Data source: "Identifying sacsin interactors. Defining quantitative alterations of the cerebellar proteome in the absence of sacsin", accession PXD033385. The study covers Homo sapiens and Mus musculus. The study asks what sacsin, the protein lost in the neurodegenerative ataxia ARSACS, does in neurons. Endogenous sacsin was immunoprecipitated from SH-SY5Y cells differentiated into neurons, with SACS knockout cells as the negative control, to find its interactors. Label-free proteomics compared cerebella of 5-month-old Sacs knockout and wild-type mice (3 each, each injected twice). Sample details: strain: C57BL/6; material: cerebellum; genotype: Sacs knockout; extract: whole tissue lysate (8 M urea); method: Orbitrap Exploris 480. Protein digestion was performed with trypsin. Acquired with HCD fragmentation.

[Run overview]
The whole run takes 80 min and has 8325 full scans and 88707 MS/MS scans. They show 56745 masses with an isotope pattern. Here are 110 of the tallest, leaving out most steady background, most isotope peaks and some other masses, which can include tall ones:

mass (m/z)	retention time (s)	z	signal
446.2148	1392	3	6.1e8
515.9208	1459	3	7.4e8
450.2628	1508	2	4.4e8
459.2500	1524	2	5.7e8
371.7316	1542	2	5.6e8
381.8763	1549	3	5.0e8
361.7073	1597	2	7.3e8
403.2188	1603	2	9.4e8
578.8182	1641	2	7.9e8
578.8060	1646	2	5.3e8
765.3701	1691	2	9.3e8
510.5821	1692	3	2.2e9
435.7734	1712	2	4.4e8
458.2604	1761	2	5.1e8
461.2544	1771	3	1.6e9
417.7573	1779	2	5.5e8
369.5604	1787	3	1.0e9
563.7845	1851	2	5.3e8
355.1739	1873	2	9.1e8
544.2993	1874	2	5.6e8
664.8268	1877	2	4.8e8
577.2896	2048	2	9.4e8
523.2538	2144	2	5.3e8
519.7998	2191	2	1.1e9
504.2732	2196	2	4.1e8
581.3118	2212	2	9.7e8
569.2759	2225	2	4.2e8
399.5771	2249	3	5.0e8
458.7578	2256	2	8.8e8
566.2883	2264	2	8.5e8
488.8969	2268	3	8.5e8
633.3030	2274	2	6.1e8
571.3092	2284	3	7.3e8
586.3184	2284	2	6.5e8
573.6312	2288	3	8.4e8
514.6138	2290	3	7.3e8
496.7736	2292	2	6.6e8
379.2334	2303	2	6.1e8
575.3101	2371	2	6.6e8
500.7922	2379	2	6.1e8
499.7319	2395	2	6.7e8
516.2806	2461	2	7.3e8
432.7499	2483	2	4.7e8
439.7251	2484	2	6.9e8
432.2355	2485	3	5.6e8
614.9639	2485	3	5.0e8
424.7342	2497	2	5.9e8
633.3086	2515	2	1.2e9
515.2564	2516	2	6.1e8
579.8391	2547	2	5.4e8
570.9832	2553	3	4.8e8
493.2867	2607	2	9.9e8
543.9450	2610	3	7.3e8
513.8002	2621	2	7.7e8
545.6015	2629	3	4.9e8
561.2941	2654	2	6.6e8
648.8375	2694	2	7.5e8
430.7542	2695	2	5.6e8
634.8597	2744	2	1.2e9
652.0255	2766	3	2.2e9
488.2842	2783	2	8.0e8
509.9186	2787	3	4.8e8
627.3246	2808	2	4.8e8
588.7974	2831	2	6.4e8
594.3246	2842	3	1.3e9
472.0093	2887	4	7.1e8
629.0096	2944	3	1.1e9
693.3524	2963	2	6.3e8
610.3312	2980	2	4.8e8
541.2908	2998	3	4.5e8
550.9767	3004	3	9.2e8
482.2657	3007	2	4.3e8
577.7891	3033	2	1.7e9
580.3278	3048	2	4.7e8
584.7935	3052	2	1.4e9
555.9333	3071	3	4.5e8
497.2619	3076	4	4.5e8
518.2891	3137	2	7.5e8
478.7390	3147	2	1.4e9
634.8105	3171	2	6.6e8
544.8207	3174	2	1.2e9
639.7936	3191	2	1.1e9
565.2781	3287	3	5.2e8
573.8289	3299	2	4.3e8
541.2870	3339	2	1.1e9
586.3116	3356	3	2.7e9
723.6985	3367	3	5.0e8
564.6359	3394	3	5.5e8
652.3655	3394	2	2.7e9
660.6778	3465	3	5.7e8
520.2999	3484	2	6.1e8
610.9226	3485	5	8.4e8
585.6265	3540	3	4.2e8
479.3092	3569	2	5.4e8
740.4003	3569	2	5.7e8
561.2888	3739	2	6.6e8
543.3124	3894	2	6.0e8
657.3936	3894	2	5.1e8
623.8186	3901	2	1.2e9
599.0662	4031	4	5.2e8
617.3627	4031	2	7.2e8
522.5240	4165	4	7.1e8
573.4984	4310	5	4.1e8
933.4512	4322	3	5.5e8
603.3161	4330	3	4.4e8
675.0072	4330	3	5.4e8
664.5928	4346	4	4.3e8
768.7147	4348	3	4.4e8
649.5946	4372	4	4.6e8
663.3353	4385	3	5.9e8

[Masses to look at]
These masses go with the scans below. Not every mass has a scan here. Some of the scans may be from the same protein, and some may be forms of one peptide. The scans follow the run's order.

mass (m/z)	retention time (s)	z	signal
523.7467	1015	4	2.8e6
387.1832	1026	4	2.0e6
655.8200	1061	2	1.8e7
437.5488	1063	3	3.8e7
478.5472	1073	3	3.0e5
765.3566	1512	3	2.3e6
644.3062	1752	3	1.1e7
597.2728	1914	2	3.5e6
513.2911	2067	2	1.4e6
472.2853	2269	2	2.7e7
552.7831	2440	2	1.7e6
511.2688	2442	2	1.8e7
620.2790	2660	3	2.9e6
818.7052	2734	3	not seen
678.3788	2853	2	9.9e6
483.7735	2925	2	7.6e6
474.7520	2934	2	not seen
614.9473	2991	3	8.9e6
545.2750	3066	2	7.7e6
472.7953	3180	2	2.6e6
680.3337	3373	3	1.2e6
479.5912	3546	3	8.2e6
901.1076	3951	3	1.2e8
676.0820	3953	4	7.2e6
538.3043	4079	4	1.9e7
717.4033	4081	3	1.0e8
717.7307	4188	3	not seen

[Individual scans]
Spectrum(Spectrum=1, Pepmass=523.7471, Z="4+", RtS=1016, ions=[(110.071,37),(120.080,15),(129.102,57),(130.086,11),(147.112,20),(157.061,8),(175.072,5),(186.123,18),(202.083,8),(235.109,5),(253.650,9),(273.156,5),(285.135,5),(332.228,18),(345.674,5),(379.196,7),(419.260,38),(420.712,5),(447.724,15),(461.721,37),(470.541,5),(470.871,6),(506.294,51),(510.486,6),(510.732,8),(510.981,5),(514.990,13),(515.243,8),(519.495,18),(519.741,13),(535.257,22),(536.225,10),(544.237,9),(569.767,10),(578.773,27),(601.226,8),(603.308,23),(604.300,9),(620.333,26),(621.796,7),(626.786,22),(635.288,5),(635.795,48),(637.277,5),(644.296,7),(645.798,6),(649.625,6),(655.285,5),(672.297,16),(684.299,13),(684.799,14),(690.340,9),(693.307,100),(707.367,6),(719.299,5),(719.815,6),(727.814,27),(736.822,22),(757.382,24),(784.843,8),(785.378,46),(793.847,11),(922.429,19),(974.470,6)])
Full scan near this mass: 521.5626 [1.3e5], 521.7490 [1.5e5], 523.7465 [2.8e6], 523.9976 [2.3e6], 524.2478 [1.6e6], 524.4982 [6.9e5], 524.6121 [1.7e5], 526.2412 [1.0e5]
Candidates:
1) EREEQIHFSNDSNSSGKK (firm, 99%)
Ions assigned: immonium H (110.071); immonium F (120.080); y1-H2O (129.102); y1-NH3 (130.086); y1 (147.112); SS-H2O internal (157.061); SS internal (175.072); GK internal (186.123); SN internal (202.083); FS internal (235.109); y5++ (253.650); SGK internal (273.156); HF internal (285.135); y3 (332.228); y7-NH3++ (345.674); y4 (419.260); b7++ (461.721); y5 (506.294); p-NH3++++ (519.495); b8++ (535.257); b4 (544.237); b9-H2O++ (569.767); b9++ (578.773); y6-NH3 (603.308); y6 (620.333); b10-H2O++ (626.786); b10++ (635.795); a5 (644.296); y12-NH3++ (645.798); b5 (672.297); b11-H2O++ (684.299); b11-NH3++ (684.799); y7-NH3 (690.340); b11++ (693.307); y7 (707.367); b12-H2O++ (727.814); b12++ (736.822); a6 (757.382); b13-H2O++ (784.843); b6 (785.378); b13++ (793.847); b7 (922.429)

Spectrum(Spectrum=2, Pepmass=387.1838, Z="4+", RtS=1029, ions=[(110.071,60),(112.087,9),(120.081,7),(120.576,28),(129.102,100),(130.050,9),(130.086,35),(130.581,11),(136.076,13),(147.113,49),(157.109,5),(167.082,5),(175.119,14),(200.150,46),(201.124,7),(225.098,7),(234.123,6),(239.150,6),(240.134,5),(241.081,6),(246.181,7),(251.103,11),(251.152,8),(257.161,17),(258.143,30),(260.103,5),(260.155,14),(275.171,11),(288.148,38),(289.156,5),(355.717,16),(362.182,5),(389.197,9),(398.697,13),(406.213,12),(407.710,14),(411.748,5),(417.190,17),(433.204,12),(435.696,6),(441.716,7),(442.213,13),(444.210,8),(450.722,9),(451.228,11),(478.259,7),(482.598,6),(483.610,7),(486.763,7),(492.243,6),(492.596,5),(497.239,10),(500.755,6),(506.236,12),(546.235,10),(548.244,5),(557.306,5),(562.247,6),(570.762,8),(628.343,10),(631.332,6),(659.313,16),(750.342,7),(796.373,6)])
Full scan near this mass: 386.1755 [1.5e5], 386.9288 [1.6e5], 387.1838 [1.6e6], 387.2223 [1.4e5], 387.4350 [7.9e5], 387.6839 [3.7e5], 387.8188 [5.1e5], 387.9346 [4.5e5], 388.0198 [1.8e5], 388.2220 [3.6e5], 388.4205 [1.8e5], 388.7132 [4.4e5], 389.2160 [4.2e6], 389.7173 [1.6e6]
Candidates:
1) RMEELHSQEMQK (firm, 99%)
Ions assigned: immonium H (110.071); immonium R-NH3 (112.087); y1-H2O (129.102); y1-NH3 (130.086); y1 (147.113); HS internal (225.098); LH internal (251.152); y2-H2O (257.161); y2-NH3 (258.143); a2 (260.155); y2 (275.171); b2 (288.148); a3 (389.197); b6++ (398.697); y3 (406.213); b3 (417.190); b7-H2O++ (433.204); y7-NH3++ (435.696); b7++ (442.213); y7++ (444.210); y8-NH3++ (492.243); b8-H2O++ (497.239); y8++ (500.755); b8++ (506.236); b4 (546.235); b9-NH3++ (562.247); b9++ (570.762); b5 (659.313); y6 (750.342); b6 (796.373)

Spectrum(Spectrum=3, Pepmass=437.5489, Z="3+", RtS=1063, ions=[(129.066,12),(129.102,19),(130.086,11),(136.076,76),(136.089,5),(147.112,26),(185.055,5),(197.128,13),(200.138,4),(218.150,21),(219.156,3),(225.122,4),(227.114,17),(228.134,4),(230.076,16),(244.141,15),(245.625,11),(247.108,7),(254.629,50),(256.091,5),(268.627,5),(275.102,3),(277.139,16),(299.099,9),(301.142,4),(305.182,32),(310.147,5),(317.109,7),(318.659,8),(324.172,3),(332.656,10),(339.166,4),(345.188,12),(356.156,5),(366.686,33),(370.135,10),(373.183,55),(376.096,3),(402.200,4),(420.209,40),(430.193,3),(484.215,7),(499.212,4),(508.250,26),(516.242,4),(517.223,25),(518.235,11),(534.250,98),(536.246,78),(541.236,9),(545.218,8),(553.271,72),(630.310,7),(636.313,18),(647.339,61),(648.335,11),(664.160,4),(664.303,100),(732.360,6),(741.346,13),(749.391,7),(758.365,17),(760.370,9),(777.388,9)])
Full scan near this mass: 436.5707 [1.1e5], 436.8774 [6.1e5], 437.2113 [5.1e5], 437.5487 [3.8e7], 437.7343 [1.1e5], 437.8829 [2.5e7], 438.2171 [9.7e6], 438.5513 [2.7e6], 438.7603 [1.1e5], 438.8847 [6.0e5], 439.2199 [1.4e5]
Candidates:
1) SREYQLNDSAK (firm, 99%)
Ions assigned: y1-H2O (129.102); y1-NH3 (130.086); immonium Y (136.076); y1 (147.112); y2-H2O (200.138); y2 (218.150); b2-NH3 (227.114); LN internal (228.134); ND internal (230.076); b2 (244.141); b4++ (268.627); NDS-H2O internal (299.099); y3 (305.182); NDS internal (317.109); y6++ (324.172); b5++ (332.656); a3 (345.188); b3-NH3 (356.156); b3 (373.183); y4-H2O (402.200); y4 (420.209); LNDS internal (430.193); a4 (508.250); y5-H2O (516.242); y5-NH3 (517.223); b4-H2O (518.235); y5 (534.250); b4 (536.246); y6-NH3 (630.310); a5 (636.313); y6 (647.339); b5 (664.303); a6 (749.391); y7-NH3 (758.365); b6-NH3 (760.370); b6 (777.388)

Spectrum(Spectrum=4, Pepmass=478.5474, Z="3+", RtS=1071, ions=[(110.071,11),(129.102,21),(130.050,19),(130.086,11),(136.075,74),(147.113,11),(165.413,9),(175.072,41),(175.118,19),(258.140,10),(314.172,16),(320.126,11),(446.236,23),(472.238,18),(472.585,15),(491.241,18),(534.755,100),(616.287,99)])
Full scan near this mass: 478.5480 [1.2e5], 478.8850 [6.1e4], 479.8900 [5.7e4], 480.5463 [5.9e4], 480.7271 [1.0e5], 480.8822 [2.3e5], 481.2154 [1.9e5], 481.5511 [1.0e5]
Candidates:
1) DSYSSREYPSSR (good, 90%)
Ions assigned: immonium Y (136.075); a2 (175.072); y1 (175.118); y4 (446.236); y8++ (491.241); y9++ (534.755); y10++ (616.287)

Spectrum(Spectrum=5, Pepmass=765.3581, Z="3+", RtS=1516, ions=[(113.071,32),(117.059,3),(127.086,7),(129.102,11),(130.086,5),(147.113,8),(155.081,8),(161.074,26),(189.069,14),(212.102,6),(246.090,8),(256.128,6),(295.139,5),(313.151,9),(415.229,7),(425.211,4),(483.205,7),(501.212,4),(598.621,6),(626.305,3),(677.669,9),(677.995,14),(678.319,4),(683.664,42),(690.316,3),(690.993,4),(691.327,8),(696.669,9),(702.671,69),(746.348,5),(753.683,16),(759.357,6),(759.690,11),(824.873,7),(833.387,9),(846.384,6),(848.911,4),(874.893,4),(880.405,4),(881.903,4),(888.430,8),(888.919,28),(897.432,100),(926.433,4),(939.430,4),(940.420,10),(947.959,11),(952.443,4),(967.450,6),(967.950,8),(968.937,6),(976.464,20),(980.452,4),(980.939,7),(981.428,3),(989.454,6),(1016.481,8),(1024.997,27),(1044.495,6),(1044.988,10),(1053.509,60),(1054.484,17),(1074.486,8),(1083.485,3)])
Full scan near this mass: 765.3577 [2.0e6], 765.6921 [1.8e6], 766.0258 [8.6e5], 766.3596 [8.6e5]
Candidates:
1) GMGPGTPAGYGR[Methyl]GREEYEGPNK (speculative, 15%)
2) GMGPGTPAGYGRGR[Methyl]EEYEGPNK (speculative, 15%)
The fragments leave the site open.
Ions assigned (top candidate): GP-CO internal (127.086); y1-H2O (129.102); y1-NH3 (130.086); y1 (147.113); GP internal (155.081); a2 (161.074); b2 (189.069); PN internal (212.102); b3 (246.090); PGT internal (256.128); GPGT internal (313.151); y4 (415.229); y8++ (483.205); b6 (501.212); y19+++ (683.664); y6-NH3 (690.316); y20+++ (702.671); y21+++ (746.348); p-H2O+++ (759.357); p-NH3+++ (759.690); y15++ (848.911); y16-H2O++ (888.430); y16-NH3++ (888.919); y16++ (897.432); y17-NH3++ (939.430); b18++ (940.420); y17++ (947.959); y18-H2O++ (967.450); y18-NH3++ (967.950); b19++ (968.937); y18++ (976.464); y19-NH3++ (1016.481); y19++ (1024.997); y20-H2O++ (1044.495); y20-NH3++ (1044.988); y20++ (1053.509); b21++ (1074.486)

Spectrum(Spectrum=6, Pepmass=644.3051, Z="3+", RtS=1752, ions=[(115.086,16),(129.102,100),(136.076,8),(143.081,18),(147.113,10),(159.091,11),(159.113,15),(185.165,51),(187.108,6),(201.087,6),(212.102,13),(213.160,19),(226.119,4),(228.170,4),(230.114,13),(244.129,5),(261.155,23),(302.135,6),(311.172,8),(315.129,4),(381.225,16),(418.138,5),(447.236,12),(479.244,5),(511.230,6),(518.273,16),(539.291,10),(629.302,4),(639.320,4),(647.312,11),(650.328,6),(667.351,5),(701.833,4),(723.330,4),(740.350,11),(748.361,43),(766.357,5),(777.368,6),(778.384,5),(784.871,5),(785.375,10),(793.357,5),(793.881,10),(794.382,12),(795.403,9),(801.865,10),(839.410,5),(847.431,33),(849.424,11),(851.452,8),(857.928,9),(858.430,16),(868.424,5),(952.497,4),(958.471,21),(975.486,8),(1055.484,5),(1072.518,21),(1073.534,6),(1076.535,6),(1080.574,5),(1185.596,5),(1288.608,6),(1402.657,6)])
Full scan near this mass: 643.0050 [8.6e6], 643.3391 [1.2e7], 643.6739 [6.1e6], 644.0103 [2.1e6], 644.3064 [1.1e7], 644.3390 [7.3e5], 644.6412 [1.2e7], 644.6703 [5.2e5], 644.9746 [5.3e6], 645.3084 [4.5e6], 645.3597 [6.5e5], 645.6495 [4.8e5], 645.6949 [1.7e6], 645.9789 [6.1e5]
Candidates:
1) AASVAENCINYQQGTPHK (firm, 99%)
Ions assigned: a2 (115.086); y1-H2O (129.102); immonium Y (136.076); b2 (143.081); y1 (147.113); b3-H2O (212.102); b3 (230.114); b4-H2O (311.172); AEN internal (315.129); y3 (381.225); AENC internal (418.138); y5 (539.291); y6-NH3 (650.328); y6 (667.351); y12++ (701.833); y13++ (766.357); y7-NH3 (778.384); y14-NH3++ (793.357); y7 (795.403); y14++ (801.865); y8 (958.471); y9-NH3 (1055.484); y9 (1072.518); y10 (1185.596); y11 (1288.608); y12 (1402.657)

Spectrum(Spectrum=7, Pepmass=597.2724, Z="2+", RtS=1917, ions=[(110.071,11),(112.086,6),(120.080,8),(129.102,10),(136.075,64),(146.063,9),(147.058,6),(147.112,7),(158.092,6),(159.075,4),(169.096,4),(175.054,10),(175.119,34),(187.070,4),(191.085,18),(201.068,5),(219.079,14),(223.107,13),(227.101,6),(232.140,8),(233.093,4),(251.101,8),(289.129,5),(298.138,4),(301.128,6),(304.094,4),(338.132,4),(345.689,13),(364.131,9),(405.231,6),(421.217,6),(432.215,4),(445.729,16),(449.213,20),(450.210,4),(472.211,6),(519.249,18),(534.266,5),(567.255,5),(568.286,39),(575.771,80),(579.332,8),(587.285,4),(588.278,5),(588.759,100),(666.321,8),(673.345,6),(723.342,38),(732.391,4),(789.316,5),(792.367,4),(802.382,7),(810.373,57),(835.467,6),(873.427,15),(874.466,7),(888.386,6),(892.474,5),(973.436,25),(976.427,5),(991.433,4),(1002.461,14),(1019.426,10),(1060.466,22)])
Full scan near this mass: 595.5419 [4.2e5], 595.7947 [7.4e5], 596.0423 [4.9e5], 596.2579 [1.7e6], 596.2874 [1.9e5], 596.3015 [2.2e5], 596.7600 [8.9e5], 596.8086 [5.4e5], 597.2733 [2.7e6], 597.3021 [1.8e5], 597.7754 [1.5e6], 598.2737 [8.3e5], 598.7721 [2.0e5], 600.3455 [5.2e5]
Candidates:
1) [Carbamyl]-MEAEREVMR (good, 85%)
Ions assigned: immonium R-NH3 (112.086); a1 (147.058); y1-NH3 (158.092); b1 (175.054); y1 (175.119); y2-NH3 (289.129); b2 (304.094); y5++ (345.689); y3 (405.231); y7++ (445.729); y4 (534.266); p-NH3++ (588.759); y5-NH3 (673.345); b6 (789.316); y6-NH3 (802.382); y7-NH3 (873.427); b7 (888.386); a8 (991.433); y8-NH3 (1002.461); b8 (1019.426)

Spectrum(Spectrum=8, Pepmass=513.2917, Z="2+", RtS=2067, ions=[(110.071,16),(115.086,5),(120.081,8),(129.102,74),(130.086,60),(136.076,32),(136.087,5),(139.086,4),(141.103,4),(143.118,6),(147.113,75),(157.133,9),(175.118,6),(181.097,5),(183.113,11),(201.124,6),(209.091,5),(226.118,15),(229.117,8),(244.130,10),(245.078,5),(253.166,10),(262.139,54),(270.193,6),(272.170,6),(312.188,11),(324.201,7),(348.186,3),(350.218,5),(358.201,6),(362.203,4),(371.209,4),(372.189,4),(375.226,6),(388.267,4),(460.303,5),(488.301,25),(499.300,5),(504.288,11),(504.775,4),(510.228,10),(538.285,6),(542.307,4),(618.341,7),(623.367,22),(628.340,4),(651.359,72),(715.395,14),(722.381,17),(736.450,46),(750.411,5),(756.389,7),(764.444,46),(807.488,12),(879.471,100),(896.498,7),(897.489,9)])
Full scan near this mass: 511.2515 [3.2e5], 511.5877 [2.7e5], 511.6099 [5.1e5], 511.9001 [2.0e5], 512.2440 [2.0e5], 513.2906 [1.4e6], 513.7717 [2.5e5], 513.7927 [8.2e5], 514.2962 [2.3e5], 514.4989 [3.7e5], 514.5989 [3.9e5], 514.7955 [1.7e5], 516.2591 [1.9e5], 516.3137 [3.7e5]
Candidates:
1) LRAFYLDK (firm, 99%)
Ions assigned: immonium F (120.081); y1-H2O (129.102); y1-NH3 (130.086); immonium Y (136.076); y1 (147.113); LD-CO internal (201.124); LD internal (229.117); y2-H2O (244.130); b2-NH3 (253.166); y2 (262.139); b2 (270.193); b3-NH3 (324.201); y3-NH3 (358.201); y3 (375.226); a4 (460.303); b4 (488.301); p-H2O++ (504.288); p-NH3++ (504.775); y4 (538.285); a5 (623.367); b5 (651.359); a6 (736.450); y6 (756.389); b6 (764.444); b7 (879.471)

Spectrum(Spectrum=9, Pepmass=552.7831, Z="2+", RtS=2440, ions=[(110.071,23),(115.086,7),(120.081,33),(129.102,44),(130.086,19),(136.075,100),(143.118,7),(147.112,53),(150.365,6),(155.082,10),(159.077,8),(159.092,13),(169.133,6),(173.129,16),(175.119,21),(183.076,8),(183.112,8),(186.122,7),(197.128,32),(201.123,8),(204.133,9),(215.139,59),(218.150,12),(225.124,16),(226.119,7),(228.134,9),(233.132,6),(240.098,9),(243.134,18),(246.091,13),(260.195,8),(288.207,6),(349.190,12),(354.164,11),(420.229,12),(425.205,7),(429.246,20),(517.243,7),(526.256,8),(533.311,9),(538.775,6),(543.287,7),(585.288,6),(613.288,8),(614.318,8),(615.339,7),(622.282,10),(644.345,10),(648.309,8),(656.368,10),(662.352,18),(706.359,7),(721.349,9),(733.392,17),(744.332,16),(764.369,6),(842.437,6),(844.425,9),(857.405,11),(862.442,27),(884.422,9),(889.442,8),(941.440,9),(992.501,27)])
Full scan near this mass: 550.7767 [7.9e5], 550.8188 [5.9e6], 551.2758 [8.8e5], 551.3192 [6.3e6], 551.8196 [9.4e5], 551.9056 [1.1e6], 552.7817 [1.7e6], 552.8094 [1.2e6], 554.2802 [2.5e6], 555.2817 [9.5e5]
Candidates:
1) ELEAELAMAK (firm, 99%)
Ions assigned: y1-H2O (129.102); y1-NH3 (130.086); y1 (147.112); y2-NH3 (201.123); a2 (215.139); y2 (218.150); b2-H2O (225.124); b2 (243.134); y3 (349.190); b3-H2O (354.164); y4 (420.229); b4-H2O (425.205); y5 (533.311); y6-H2O (644.345); y6 (662.352); y7 (733.392); y8-H2O (844.425)
Probable co-eluting peptide: SAGKYDVYLINPQGK [z=3] - b2 (159.077); y2 (204.133); y4 (429.246); y5 (543.287); b6 (622.282); y6 (656.368); b7 (721.349)

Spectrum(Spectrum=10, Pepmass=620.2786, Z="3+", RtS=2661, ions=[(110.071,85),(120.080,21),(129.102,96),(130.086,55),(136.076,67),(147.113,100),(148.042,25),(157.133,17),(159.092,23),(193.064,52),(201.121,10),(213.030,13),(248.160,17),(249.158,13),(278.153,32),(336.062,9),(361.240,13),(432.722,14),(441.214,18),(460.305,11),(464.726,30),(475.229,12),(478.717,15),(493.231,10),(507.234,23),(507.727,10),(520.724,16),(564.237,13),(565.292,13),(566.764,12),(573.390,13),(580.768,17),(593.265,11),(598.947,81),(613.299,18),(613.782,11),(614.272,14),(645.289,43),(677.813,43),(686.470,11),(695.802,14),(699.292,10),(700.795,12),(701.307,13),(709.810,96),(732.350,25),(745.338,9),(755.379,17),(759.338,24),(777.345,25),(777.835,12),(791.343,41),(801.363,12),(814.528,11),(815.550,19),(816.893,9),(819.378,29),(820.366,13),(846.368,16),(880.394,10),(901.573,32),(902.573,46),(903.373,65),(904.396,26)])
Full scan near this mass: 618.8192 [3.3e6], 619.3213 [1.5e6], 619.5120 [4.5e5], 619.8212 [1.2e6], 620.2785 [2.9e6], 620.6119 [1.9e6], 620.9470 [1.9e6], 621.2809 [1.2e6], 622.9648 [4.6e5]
Candidates:
1) WRLM[Oxidation]ESHGFEEYMK (firm, 99%)
Ions assigned: immonium H (110.071); immonium F (120.080); y1-H2O (129.102); y1-NH3 (130.086); immonium Y (136.076); y1 (147.113); immonium W (159.092); y2 (278.153); y3 (441.214); b7++ (478.717); b8++ (507.234); y8++ (520.724); y9++ (564.237); b9++ (580.768); p-CH4SO+++ (598.947); p-H2O+++ (614.272); b10++ (645.289); y5 (699.292); b11-H2O++ (700.795); b11-NH3++ (701.307); b11++ (709.810); b5 (732.350); b6-CH4SO (755.379); b12++ (791.343); b6-H2O (801.363); b6 (819.378); y6 (846.368)

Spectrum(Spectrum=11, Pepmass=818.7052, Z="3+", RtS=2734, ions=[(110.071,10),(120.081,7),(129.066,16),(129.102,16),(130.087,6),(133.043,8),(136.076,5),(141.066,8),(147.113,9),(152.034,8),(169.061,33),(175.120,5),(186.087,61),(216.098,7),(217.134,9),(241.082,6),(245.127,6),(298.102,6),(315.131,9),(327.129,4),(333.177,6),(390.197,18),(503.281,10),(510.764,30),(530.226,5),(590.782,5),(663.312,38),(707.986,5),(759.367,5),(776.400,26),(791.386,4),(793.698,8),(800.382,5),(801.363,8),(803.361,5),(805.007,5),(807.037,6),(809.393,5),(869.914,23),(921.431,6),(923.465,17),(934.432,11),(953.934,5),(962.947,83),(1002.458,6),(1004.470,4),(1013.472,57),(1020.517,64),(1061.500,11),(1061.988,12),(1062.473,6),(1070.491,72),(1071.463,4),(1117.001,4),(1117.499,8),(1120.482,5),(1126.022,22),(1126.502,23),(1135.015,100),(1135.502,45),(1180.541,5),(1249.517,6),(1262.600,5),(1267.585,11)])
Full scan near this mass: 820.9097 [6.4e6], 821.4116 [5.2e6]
Candidates:
1) GQENTGETRVDSC[Carbamidomethyl]PFIC[Carbamidomethyl]LGGEK (firm, 99%)
Ions assigned: immonium F (120.081); y1-H2O (129.102); y1-NH3 (130.087); immonium C(cam) (133.043); y1 (147.113); b2-NH3 (169.061); b2 (186.087); NT internal (216.098); PF-CO internal (217.134); PF internal (245.127); b3-NH3 (298.102); b3 (315.131); y3 (333.177); y4 (390.197); y5 (503.281); y9++ (510.764); b5 (530.226); y10++ (590.782); y6 (663.312); y7-NH3 (759.367); y7 (776.400); y15++ (869.914); y8 (923.465); y16++ (934.432); y17-H2O++ (953.934); y17++ (962.947); y18-H2O++ (1004.470); y18++ (1013.472); y9 (1020.517); y19-H2O++ (1061.500); y19-NH3++ (1061.988); y19++ (1070.491); y20-NH3++ (1126.502); y20++ (1135.015); y10 (1180.541); y11 (1267.585)

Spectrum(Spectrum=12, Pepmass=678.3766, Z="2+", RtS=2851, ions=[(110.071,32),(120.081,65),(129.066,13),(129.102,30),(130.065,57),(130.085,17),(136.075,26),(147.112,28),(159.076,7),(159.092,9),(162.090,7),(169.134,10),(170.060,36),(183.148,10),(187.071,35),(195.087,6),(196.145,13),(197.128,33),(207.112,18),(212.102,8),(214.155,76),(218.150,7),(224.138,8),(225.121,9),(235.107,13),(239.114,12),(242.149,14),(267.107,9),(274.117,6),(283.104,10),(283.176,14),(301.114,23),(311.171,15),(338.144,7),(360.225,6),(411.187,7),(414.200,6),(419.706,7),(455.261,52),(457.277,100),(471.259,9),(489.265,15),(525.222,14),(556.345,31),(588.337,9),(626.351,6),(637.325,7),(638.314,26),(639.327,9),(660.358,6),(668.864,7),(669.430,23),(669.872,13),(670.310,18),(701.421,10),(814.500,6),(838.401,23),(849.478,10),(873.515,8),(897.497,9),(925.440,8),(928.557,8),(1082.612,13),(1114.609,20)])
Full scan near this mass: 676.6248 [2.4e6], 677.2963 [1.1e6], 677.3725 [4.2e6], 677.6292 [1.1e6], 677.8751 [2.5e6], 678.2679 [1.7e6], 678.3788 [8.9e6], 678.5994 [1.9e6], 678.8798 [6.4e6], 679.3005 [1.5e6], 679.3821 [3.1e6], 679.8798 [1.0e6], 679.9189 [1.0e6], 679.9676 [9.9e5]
Candidates:
1) ENVALQLGLSPSK (tentative, 60%)
2) SSSVKPVVDPAAAK (speculative, 10%)
More than one peptide fits the precursor and some of the fragments.
Ions assigned (top candidate): y1-H2O (129.102); y1-NH3 (130.085); y1 (147.112); b4 (414.200); y6 (588.337); b6-H2O (637.325); b6-NH3 (638.314); p-NH3++ (669.872); y7 (701.421)

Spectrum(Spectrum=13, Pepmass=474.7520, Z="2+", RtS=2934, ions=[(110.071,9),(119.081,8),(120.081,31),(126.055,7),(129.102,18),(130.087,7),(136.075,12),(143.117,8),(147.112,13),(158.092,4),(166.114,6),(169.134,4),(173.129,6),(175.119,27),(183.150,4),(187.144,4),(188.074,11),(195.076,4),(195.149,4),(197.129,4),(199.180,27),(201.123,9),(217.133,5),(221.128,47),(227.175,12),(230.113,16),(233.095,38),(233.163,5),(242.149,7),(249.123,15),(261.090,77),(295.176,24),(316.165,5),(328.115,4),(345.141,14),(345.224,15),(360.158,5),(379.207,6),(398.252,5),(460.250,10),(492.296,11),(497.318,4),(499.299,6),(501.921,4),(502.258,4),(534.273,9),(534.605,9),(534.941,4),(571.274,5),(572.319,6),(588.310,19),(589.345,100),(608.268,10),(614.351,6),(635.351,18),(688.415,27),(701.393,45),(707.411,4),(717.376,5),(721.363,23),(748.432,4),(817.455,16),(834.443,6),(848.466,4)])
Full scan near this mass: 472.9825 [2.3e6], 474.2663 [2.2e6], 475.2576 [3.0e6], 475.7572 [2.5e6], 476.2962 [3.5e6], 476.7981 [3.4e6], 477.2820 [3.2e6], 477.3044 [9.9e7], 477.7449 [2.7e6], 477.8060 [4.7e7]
Candidates:
1) MEVPFAVR (firm, 99%)
Ions assigned: immonium F (120.081); y1-NH3 (158.092); VP-CO internal (169.134); y1 (175.119); VP internal (197.129); a2 (233.095); b2 (261.090); y5++ (295.176); PFA internal (316.165); y3 (345.224); b3 (360.158); y4 (492.296); y5-NH3 (572.319); y5 (589.345); y6 (688.415); y7 (817.455)

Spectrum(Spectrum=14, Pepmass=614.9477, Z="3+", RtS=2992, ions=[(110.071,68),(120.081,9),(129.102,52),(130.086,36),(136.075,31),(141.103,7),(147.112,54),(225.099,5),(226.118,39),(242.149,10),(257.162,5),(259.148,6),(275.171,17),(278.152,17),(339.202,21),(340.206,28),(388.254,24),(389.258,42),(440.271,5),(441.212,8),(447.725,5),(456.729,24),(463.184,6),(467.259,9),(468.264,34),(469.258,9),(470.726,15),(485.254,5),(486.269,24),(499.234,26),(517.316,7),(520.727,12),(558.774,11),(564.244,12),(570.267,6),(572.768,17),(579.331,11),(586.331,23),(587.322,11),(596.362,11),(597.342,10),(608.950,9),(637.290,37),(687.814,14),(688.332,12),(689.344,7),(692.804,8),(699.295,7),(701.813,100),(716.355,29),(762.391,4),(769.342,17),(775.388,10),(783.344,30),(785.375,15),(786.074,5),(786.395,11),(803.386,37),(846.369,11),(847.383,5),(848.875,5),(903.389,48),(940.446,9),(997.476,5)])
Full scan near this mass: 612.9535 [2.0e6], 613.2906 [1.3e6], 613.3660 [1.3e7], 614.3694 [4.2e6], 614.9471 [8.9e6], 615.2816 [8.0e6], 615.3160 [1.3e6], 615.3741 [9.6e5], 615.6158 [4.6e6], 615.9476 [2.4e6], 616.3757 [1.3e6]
Relative to scan 10, this peptide measures about 15.99 Da lighter. Shared peaks include scan 10's y1, y2, y3, y5, y6, y8++ and y9++. Shifted by that mass, divided by the ion's charge: scan 10's b5 to 716.355, b6 to 803.386, b7++ to 470.726, b8++ to 499.234, b9++ to 572.768.
Candidates:
1) WRLMESHGFEEYMK (firm, 99%)
Ions assigned: immonium H (110.071); immonium F (120.081); y1-H2O (129.102); y1-NH3 (130.086); immonium Y (136.075); y1 (147.112); SH internal (225.099); y2 (278.152); y3 (441.212); GFEE internal (463.184); b7++ (470.726); b8++ (499.234); y8++ (520.727); y9++ (564.244); b9++ (572.768); p-H2O+++ (608.950); b10++ (637.290); b11-H2O++ (692.804); y5 (699.295); b11++ (701.813); b5 (716.355); a6 (775.388); b12++ (783.344); b6-H2O (785.375); b6 (803.386); y6 (846.369); b13++ (848.875); y7 (903.389); b7 (940.446); b8 (997.476)

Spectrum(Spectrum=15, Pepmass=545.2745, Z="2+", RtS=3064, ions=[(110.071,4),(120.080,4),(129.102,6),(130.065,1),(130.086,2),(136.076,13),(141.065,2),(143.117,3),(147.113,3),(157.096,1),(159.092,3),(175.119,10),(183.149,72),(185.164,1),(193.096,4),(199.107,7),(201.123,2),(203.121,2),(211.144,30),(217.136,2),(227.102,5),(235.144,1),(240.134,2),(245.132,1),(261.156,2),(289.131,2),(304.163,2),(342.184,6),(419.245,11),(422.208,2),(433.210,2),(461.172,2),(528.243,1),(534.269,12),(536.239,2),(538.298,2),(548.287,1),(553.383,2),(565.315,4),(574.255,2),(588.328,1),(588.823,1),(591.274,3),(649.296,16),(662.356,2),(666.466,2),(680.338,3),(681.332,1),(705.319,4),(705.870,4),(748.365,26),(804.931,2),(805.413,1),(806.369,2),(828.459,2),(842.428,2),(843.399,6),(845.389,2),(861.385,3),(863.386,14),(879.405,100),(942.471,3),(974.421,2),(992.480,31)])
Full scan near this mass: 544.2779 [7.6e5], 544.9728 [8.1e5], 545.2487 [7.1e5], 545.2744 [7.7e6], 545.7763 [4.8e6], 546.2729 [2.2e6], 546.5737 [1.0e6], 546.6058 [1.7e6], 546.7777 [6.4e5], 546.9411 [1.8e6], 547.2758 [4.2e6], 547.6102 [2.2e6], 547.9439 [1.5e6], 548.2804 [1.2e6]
Candidates:
1) PIMVDDIMR (firm, 99%)
Ions assigned: y1 (175.119); a2 (183.149); b2 (211.144); IM-CO internal (217.136); IM internal (245.132); y2-NH3 (289.131); b3 (342.184); y3 (419.245); MVDD internal (461.172); y4 (534.269); y5 (649.296); y6 (748.365); y7 (879.405); y8 (992.480)

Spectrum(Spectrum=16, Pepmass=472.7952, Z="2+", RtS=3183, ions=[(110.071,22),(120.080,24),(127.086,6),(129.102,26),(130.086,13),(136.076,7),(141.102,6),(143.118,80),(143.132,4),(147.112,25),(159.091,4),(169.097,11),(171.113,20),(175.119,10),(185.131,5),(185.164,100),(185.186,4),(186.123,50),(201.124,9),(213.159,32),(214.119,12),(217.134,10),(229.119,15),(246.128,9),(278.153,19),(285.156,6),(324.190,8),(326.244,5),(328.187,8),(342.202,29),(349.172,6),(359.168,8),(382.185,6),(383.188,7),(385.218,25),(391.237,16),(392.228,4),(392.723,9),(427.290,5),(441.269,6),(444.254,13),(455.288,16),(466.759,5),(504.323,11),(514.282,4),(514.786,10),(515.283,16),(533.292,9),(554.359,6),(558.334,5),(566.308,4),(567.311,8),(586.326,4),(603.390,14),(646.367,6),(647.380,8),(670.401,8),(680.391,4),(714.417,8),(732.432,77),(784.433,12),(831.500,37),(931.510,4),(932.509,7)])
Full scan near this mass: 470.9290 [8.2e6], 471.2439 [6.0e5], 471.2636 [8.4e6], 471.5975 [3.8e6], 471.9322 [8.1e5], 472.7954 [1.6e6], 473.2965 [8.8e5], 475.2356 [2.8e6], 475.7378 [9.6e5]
Candidates:
1) IVEVLLMK (firm, 99%)
Ions assigned: y1-H2O (129.102); y1-NH3 (130.086); y1 (147.112); a2 (185.164); VE-CO internal (201.124); b2 (213.159); VE internal (229.119); y2 (278.153); b3-H2O (324.190); VLL internal (326.244); VEV internal (328.187); b3 (342.202); y3 (391.237); b4 (441.269); EVLL internal (455.288); y4 (504.323); b5 (554.359); y5 (603.390); y6-H2O (714.417); y6 (732.432); y7 (831.500)

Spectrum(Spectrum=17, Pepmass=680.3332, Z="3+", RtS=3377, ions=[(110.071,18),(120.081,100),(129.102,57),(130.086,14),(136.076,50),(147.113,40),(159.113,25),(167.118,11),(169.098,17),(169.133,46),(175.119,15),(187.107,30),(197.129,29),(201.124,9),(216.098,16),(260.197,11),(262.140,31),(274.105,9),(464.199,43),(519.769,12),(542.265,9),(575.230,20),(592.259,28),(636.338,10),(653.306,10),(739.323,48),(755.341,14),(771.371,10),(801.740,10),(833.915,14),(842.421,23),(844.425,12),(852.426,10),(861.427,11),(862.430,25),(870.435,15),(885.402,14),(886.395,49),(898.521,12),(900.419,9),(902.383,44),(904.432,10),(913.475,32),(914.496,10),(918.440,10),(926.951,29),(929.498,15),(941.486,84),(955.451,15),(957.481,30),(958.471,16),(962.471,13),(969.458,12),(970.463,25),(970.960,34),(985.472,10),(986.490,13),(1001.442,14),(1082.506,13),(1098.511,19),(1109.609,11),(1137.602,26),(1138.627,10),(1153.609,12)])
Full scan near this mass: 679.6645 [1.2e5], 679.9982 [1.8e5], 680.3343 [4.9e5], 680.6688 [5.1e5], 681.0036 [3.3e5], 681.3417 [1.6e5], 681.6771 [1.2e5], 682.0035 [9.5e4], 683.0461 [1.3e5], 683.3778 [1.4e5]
Candidates:
1) VSEGPRPFAP[Oxidation]VFFQSDDK (fair, 70%)
Ions assigned: immonium F (120.081); y1-H2O (129.102); y1-NH3 (130.086); y1 (147.113); a2 (159.113); b2-H2O (169.098); b2 (187.107); QS internal (216.098); y2 (262.140); SEG internal (274.105); y4 (464.199); y5-NH3 (575.230); y5 (592.259); y6 (739.323); y14++ (833.915); y15++ (862.430); y7 (886.395); y16-NH3++ (918.440); y16++ (926.951); b9 (941.486); y17++ (970.463); y17++ isotope (970.960); y8 (985.472); y9 (1098.511); b11 (1153.609)

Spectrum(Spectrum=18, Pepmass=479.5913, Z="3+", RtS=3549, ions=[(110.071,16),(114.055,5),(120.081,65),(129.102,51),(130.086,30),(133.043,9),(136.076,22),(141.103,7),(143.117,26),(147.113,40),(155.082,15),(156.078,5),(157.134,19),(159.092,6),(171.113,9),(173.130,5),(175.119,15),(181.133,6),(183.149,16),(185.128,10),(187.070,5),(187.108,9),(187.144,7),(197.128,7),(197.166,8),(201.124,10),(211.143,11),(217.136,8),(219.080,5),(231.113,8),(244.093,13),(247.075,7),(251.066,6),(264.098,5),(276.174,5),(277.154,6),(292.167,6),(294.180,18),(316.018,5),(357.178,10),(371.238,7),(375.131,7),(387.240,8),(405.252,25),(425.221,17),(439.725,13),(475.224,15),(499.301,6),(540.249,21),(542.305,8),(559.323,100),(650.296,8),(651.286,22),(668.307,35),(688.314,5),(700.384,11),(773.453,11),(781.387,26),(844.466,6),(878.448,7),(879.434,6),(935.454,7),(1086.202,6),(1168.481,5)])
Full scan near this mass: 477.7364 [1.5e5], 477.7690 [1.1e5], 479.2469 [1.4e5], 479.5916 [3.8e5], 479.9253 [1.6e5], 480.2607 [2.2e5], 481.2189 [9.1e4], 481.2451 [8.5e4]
Candidates:
1) KYLPGPLQDMFK (firm, 99%)
Ions assigned: immonium F (120.081); y1-H2O (129.102); y1-NH3 (130.086); immonium Y (136.076); y1 (147.113); PG internal (155.082); LP-CO internal (183.149); LP internal (211.143); DM-CO internal (219.080); QD internal (244.093); DM internal (247.075); y2-NH3 (277.154); b2 (292.167); y2 (294.180); LQD internal (357.178); QDM internal (375.131); b3-H2O (387.240); b3 (405.252); y3 (425.221); y7++ (439.725); y4 (540.249); b5 (559.323); y5-H2O (650.296); y5-NH3 (651.286); y5 (668.307); y6 (781.387); y7 (878.448); y8 (935.454)

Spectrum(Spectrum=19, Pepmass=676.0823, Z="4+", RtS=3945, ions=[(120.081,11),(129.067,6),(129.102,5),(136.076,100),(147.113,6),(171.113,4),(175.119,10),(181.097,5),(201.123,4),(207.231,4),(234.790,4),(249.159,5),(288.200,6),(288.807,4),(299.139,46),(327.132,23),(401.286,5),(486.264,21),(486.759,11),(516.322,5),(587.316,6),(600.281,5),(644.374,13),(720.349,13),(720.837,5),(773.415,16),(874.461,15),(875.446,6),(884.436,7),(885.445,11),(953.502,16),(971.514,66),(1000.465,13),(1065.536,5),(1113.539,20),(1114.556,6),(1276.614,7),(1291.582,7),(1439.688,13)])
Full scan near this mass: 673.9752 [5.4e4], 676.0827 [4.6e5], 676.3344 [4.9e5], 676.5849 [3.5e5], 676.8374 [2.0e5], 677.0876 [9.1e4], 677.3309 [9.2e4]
Candidates:
1) YYLDSLDRIGAGDYQPTEQDILR (good, 90%)
Ions assigned: GA internal (129.067); immonium Y (136.076); IG internal (171.113); y1 (175.119); SL internal (201.123); y2 (288.200); a2 (299.139); b2 (327.132); y3 (401.286); y8++ (486.264); y4 (516.322); y5 (644.374); b13++ (720.349); y6 (773.415); y7 (874.461); y8-H2O (953.502); y8 (971.514); y19-NH3++ (1065.536); b13 (1439.688)

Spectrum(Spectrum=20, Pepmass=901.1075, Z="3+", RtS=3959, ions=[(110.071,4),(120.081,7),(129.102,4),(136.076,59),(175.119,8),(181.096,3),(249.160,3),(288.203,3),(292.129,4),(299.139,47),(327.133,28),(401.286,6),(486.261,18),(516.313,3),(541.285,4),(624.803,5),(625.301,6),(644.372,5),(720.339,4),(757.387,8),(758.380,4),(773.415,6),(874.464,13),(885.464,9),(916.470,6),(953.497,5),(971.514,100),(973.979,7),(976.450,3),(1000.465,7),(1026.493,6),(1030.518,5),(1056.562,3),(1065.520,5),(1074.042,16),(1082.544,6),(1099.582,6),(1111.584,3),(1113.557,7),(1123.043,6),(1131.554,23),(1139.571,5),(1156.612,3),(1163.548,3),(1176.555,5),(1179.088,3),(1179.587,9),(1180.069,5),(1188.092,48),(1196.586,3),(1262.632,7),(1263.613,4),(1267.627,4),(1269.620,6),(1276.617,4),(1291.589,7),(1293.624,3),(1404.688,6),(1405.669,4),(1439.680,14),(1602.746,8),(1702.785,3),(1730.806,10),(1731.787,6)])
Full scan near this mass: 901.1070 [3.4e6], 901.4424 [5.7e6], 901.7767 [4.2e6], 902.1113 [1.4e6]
The same neutral mass as scan 19, in a different charge state and at about the same time. Shared peaks include scan 19's y2, y3, y4, y5, y6, y7, y8 and y8++.
Candidates:
1) YYLDSLDRIGAGDYQPTEQDILR (firm, 99%)
Ions assigned: immonium Y (136.076); y1 (175.119); y2 (288.203); YQ internal (292.129); a2 (299.139); b2 (327.133); y3 (401.286); y8++ (486.261); y4 (516.313); y9-H2O++ (541.285); y5 (644.372); b13++ (720.339); y6 (773.415); y7 (874.464); y16++ (916.470); y8-H2O (953.497); y8 (971.514); y17++ (973.979); b8 (1026.493); y18++ (1030.518); y19-NH3++ (1065.520); y19++ (1074.042); y9-NH3 (1082.544); y9 (1099.582); a9 (1111.584); y20-NH3++ (1123.043); y20++ (1131.554); b9 (1139.571); y21-H2O++ (1179.088); y21++ (1188.092); b10 (1196.586); y10 (1262.632); b11 (1267.627); y22++ (1269.620); b13 (1439.680); b14 (1602.746); b15 (1730.806)

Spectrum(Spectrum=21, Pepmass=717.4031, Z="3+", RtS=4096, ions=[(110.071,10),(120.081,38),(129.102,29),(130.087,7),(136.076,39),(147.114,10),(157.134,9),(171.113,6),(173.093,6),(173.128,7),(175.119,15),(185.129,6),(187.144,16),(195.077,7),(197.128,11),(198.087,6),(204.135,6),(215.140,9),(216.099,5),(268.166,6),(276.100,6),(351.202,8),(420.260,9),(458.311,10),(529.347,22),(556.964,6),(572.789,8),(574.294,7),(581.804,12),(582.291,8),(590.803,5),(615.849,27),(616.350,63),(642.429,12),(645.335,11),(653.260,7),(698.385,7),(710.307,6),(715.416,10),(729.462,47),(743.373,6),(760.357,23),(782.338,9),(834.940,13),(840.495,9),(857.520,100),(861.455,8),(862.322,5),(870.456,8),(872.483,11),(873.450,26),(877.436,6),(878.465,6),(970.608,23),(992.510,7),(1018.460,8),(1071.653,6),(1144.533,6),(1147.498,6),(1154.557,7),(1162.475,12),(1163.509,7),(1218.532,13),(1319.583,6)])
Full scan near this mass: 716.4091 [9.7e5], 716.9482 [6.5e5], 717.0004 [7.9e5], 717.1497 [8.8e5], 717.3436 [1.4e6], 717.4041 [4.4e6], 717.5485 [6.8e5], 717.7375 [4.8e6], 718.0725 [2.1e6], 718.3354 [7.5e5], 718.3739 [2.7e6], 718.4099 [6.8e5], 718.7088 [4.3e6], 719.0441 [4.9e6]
Candidates:
1) QYKPVVYSNTIQSLAAIVR (firm, 99%)
Ions assigned: immonium Y (136.076); LA-CO internal (157.134); y1 (175.119); LA internal (185.129); TI-CO internal (187.144); PV internal (197.128); NT-H2O internal (198.087); TI internal (215.140); NT internal (216.099); y8-H2O++ (420.260); y4 (458.311); y5 (529.347); b10-H2O++ (581.804); b10-NH3++ (582.291); b10++ (590.803); b5 (616.350); y6 (642.429); b6-NH3 (698.385); b6 (715.416); y7 (729.462); y8-NH3 (840.495); y8 (857.520); b7-NH3 (861.455); y9 (970.608); y10 (1071.653)

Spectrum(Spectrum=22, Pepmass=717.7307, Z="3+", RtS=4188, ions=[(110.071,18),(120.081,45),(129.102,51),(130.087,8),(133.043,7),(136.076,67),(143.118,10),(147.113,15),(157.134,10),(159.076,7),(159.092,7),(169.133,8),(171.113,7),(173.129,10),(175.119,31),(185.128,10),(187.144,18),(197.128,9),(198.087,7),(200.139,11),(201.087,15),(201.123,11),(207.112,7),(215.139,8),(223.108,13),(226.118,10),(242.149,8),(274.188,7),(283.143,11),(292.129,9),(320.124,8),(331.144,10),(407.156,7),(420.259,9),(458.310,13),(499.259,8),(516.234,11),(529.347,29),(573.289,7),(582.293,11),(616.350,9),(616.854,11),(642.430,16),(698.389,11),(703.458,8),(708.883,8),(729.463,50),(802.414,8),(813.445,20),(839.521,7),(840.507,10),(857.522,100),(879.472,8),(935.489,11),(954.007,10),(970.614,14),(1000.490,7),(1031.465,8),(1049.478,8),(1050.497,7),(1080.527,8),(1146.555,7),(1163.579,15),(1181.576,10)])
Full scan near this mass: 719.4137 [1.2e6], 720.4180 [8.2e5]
Compared with scan 21, the neutral mass is about 0.98 Da heavier. Shared peaks include that scan's b5, y1, y4, y5, y6, y7, y8 and y9.
Candidates:
1) QYKPVVYSN[Deamidated]TIQSLAAIVR (fair, 80%)
2) Q[Deamidated]YKPVVYSNTIQSLAAIVR (speculative, 5%)
The fragments leave the site open.
Ions assigned (top candidate): immonium Y (136.076); LA-CO internal (157.134); PV-CO internal (169.133); SL-CO internal (173.129); y1 (175.119); LA internal (185.128); TI-CO internal (187.144); PV internal (197.128); SL internal (201.123); TI internal (215.139); IQ internal (242.149); y2 (274.188); b2 (292.129); y8-H2O++ (420.259); y4 (458.310); y5 (529.347); b10-H2O++ (582.293); b5 (616.350); y6 (642.430); b6-NH3 (698.389); y7 (729.463); y8 (857.522); y9 (970.614); b9 (1080.527); b10-H2O (1163.579); b10 (1181.576)

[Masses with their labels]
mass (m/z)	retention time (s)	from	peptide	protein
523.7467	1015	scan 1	EREEQIHFSNDSNSSGKK	Map4
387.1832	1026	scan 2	RMEELHSQEMQK	Sfpq
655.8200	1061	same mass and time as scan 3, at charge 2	SREYQLNDSAK	Gnao1
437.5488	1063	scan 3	SREYQLNDSAK	Gnao1
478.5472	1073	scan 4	DSYSSREYPSSR	Rbmx
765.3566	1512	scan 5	GMGPGTPAGYGR[Methyl]GREEYEGPNK (only a guess)	Sfpq, if the peptide is right
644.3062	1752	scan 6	AASVAENCINYQQGTPHK	Lxn
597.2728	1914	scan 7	[Carbamyl]-MEAEREVMR	Cplx1
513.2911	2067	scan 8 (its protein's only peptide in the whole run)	LRAFYLDK	Prex2 (rests on one peptide)
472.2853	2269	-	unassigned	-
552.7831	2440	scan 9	ELEAELAMAK	Kazn
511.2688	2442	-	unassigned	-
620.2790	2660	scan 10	WRLM[Oxidation]ESHGFEEYMK	Fabp5
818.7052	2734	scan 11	GQENTGETRVDSC[Carbamidomethyl]PFIC[Carbamidomethyl]LGGEK	Map4
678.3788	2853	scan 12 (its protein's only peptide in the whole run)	ENVALQLGLSPSK (uncertain)	Socs5, if the peptide is right (rests on one peptide)
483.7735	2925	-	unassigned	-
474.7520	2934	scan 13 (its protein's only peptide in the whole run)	MEVPFAVR	Serpine2 (rests on one peptide)
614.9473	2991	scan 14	WRLMESHGFEEYMK	Fabp5
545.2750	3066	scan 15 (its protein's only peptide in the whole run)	PIMVDDIMR	Protein C19orf12 homolog (Q8WUR0) (rests on one peptide)
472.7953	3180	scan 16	IVEVLLMK	Rbmx (or a close relative)
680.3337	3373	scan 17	VSEGPRPFAP[Oxidation]VFFQSDDK (uncertain)	Map2, if the peptide is right
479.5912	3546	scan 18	KYLPGPLQDMFK	Cplx1 (or a close relative)
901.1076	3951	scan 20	YYLDSLDRIGAGDYQPTEQDILR	Gnao1
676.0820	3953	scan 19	YYLDSLDRIGAGDYQPTEQDILR	Gnao1
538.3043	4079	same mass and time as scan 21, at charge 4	QYKPVVYSNTIQSLAAIVR	Gnao1
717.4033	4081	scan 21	QYKPVVYSNTIQSLAAIVR	Gnao1
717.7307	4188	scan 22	QYKPVVYSN[Deamidated]TIQSLAAIVR (site uncertain)	Gnao1

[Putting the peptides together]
- Scans 1 and 11: 2 peptides of Microtubule-associated protein (Map4, E9PZ43). These scans cover residues 391-408 and 433-454 of its 933 residues.
- Scans 3, 19, 20, 21 and 22: 3 peptides of Guanine nucleotide-binding protein G(o) subunit alpha (Gnao1, P18872). These scans cover residues 68-86 and 144-177 of its 354 residues.
- Scans 4 and 16: 2 peptides of RNA-binding motif protein, X chromosome (Rbmx, Q9WV02). These scans cover residues 34-41 and 218-229 of its 391 residues. 1 of the peptides could also come from a close relative.
- Scans 7 and 18: 2 peptides of Complexin-1 (Cplx1, P63040). These scans cover residues 55-63 and 122-133 of its 134 residues. 1 of the peptides could also come from a close relative.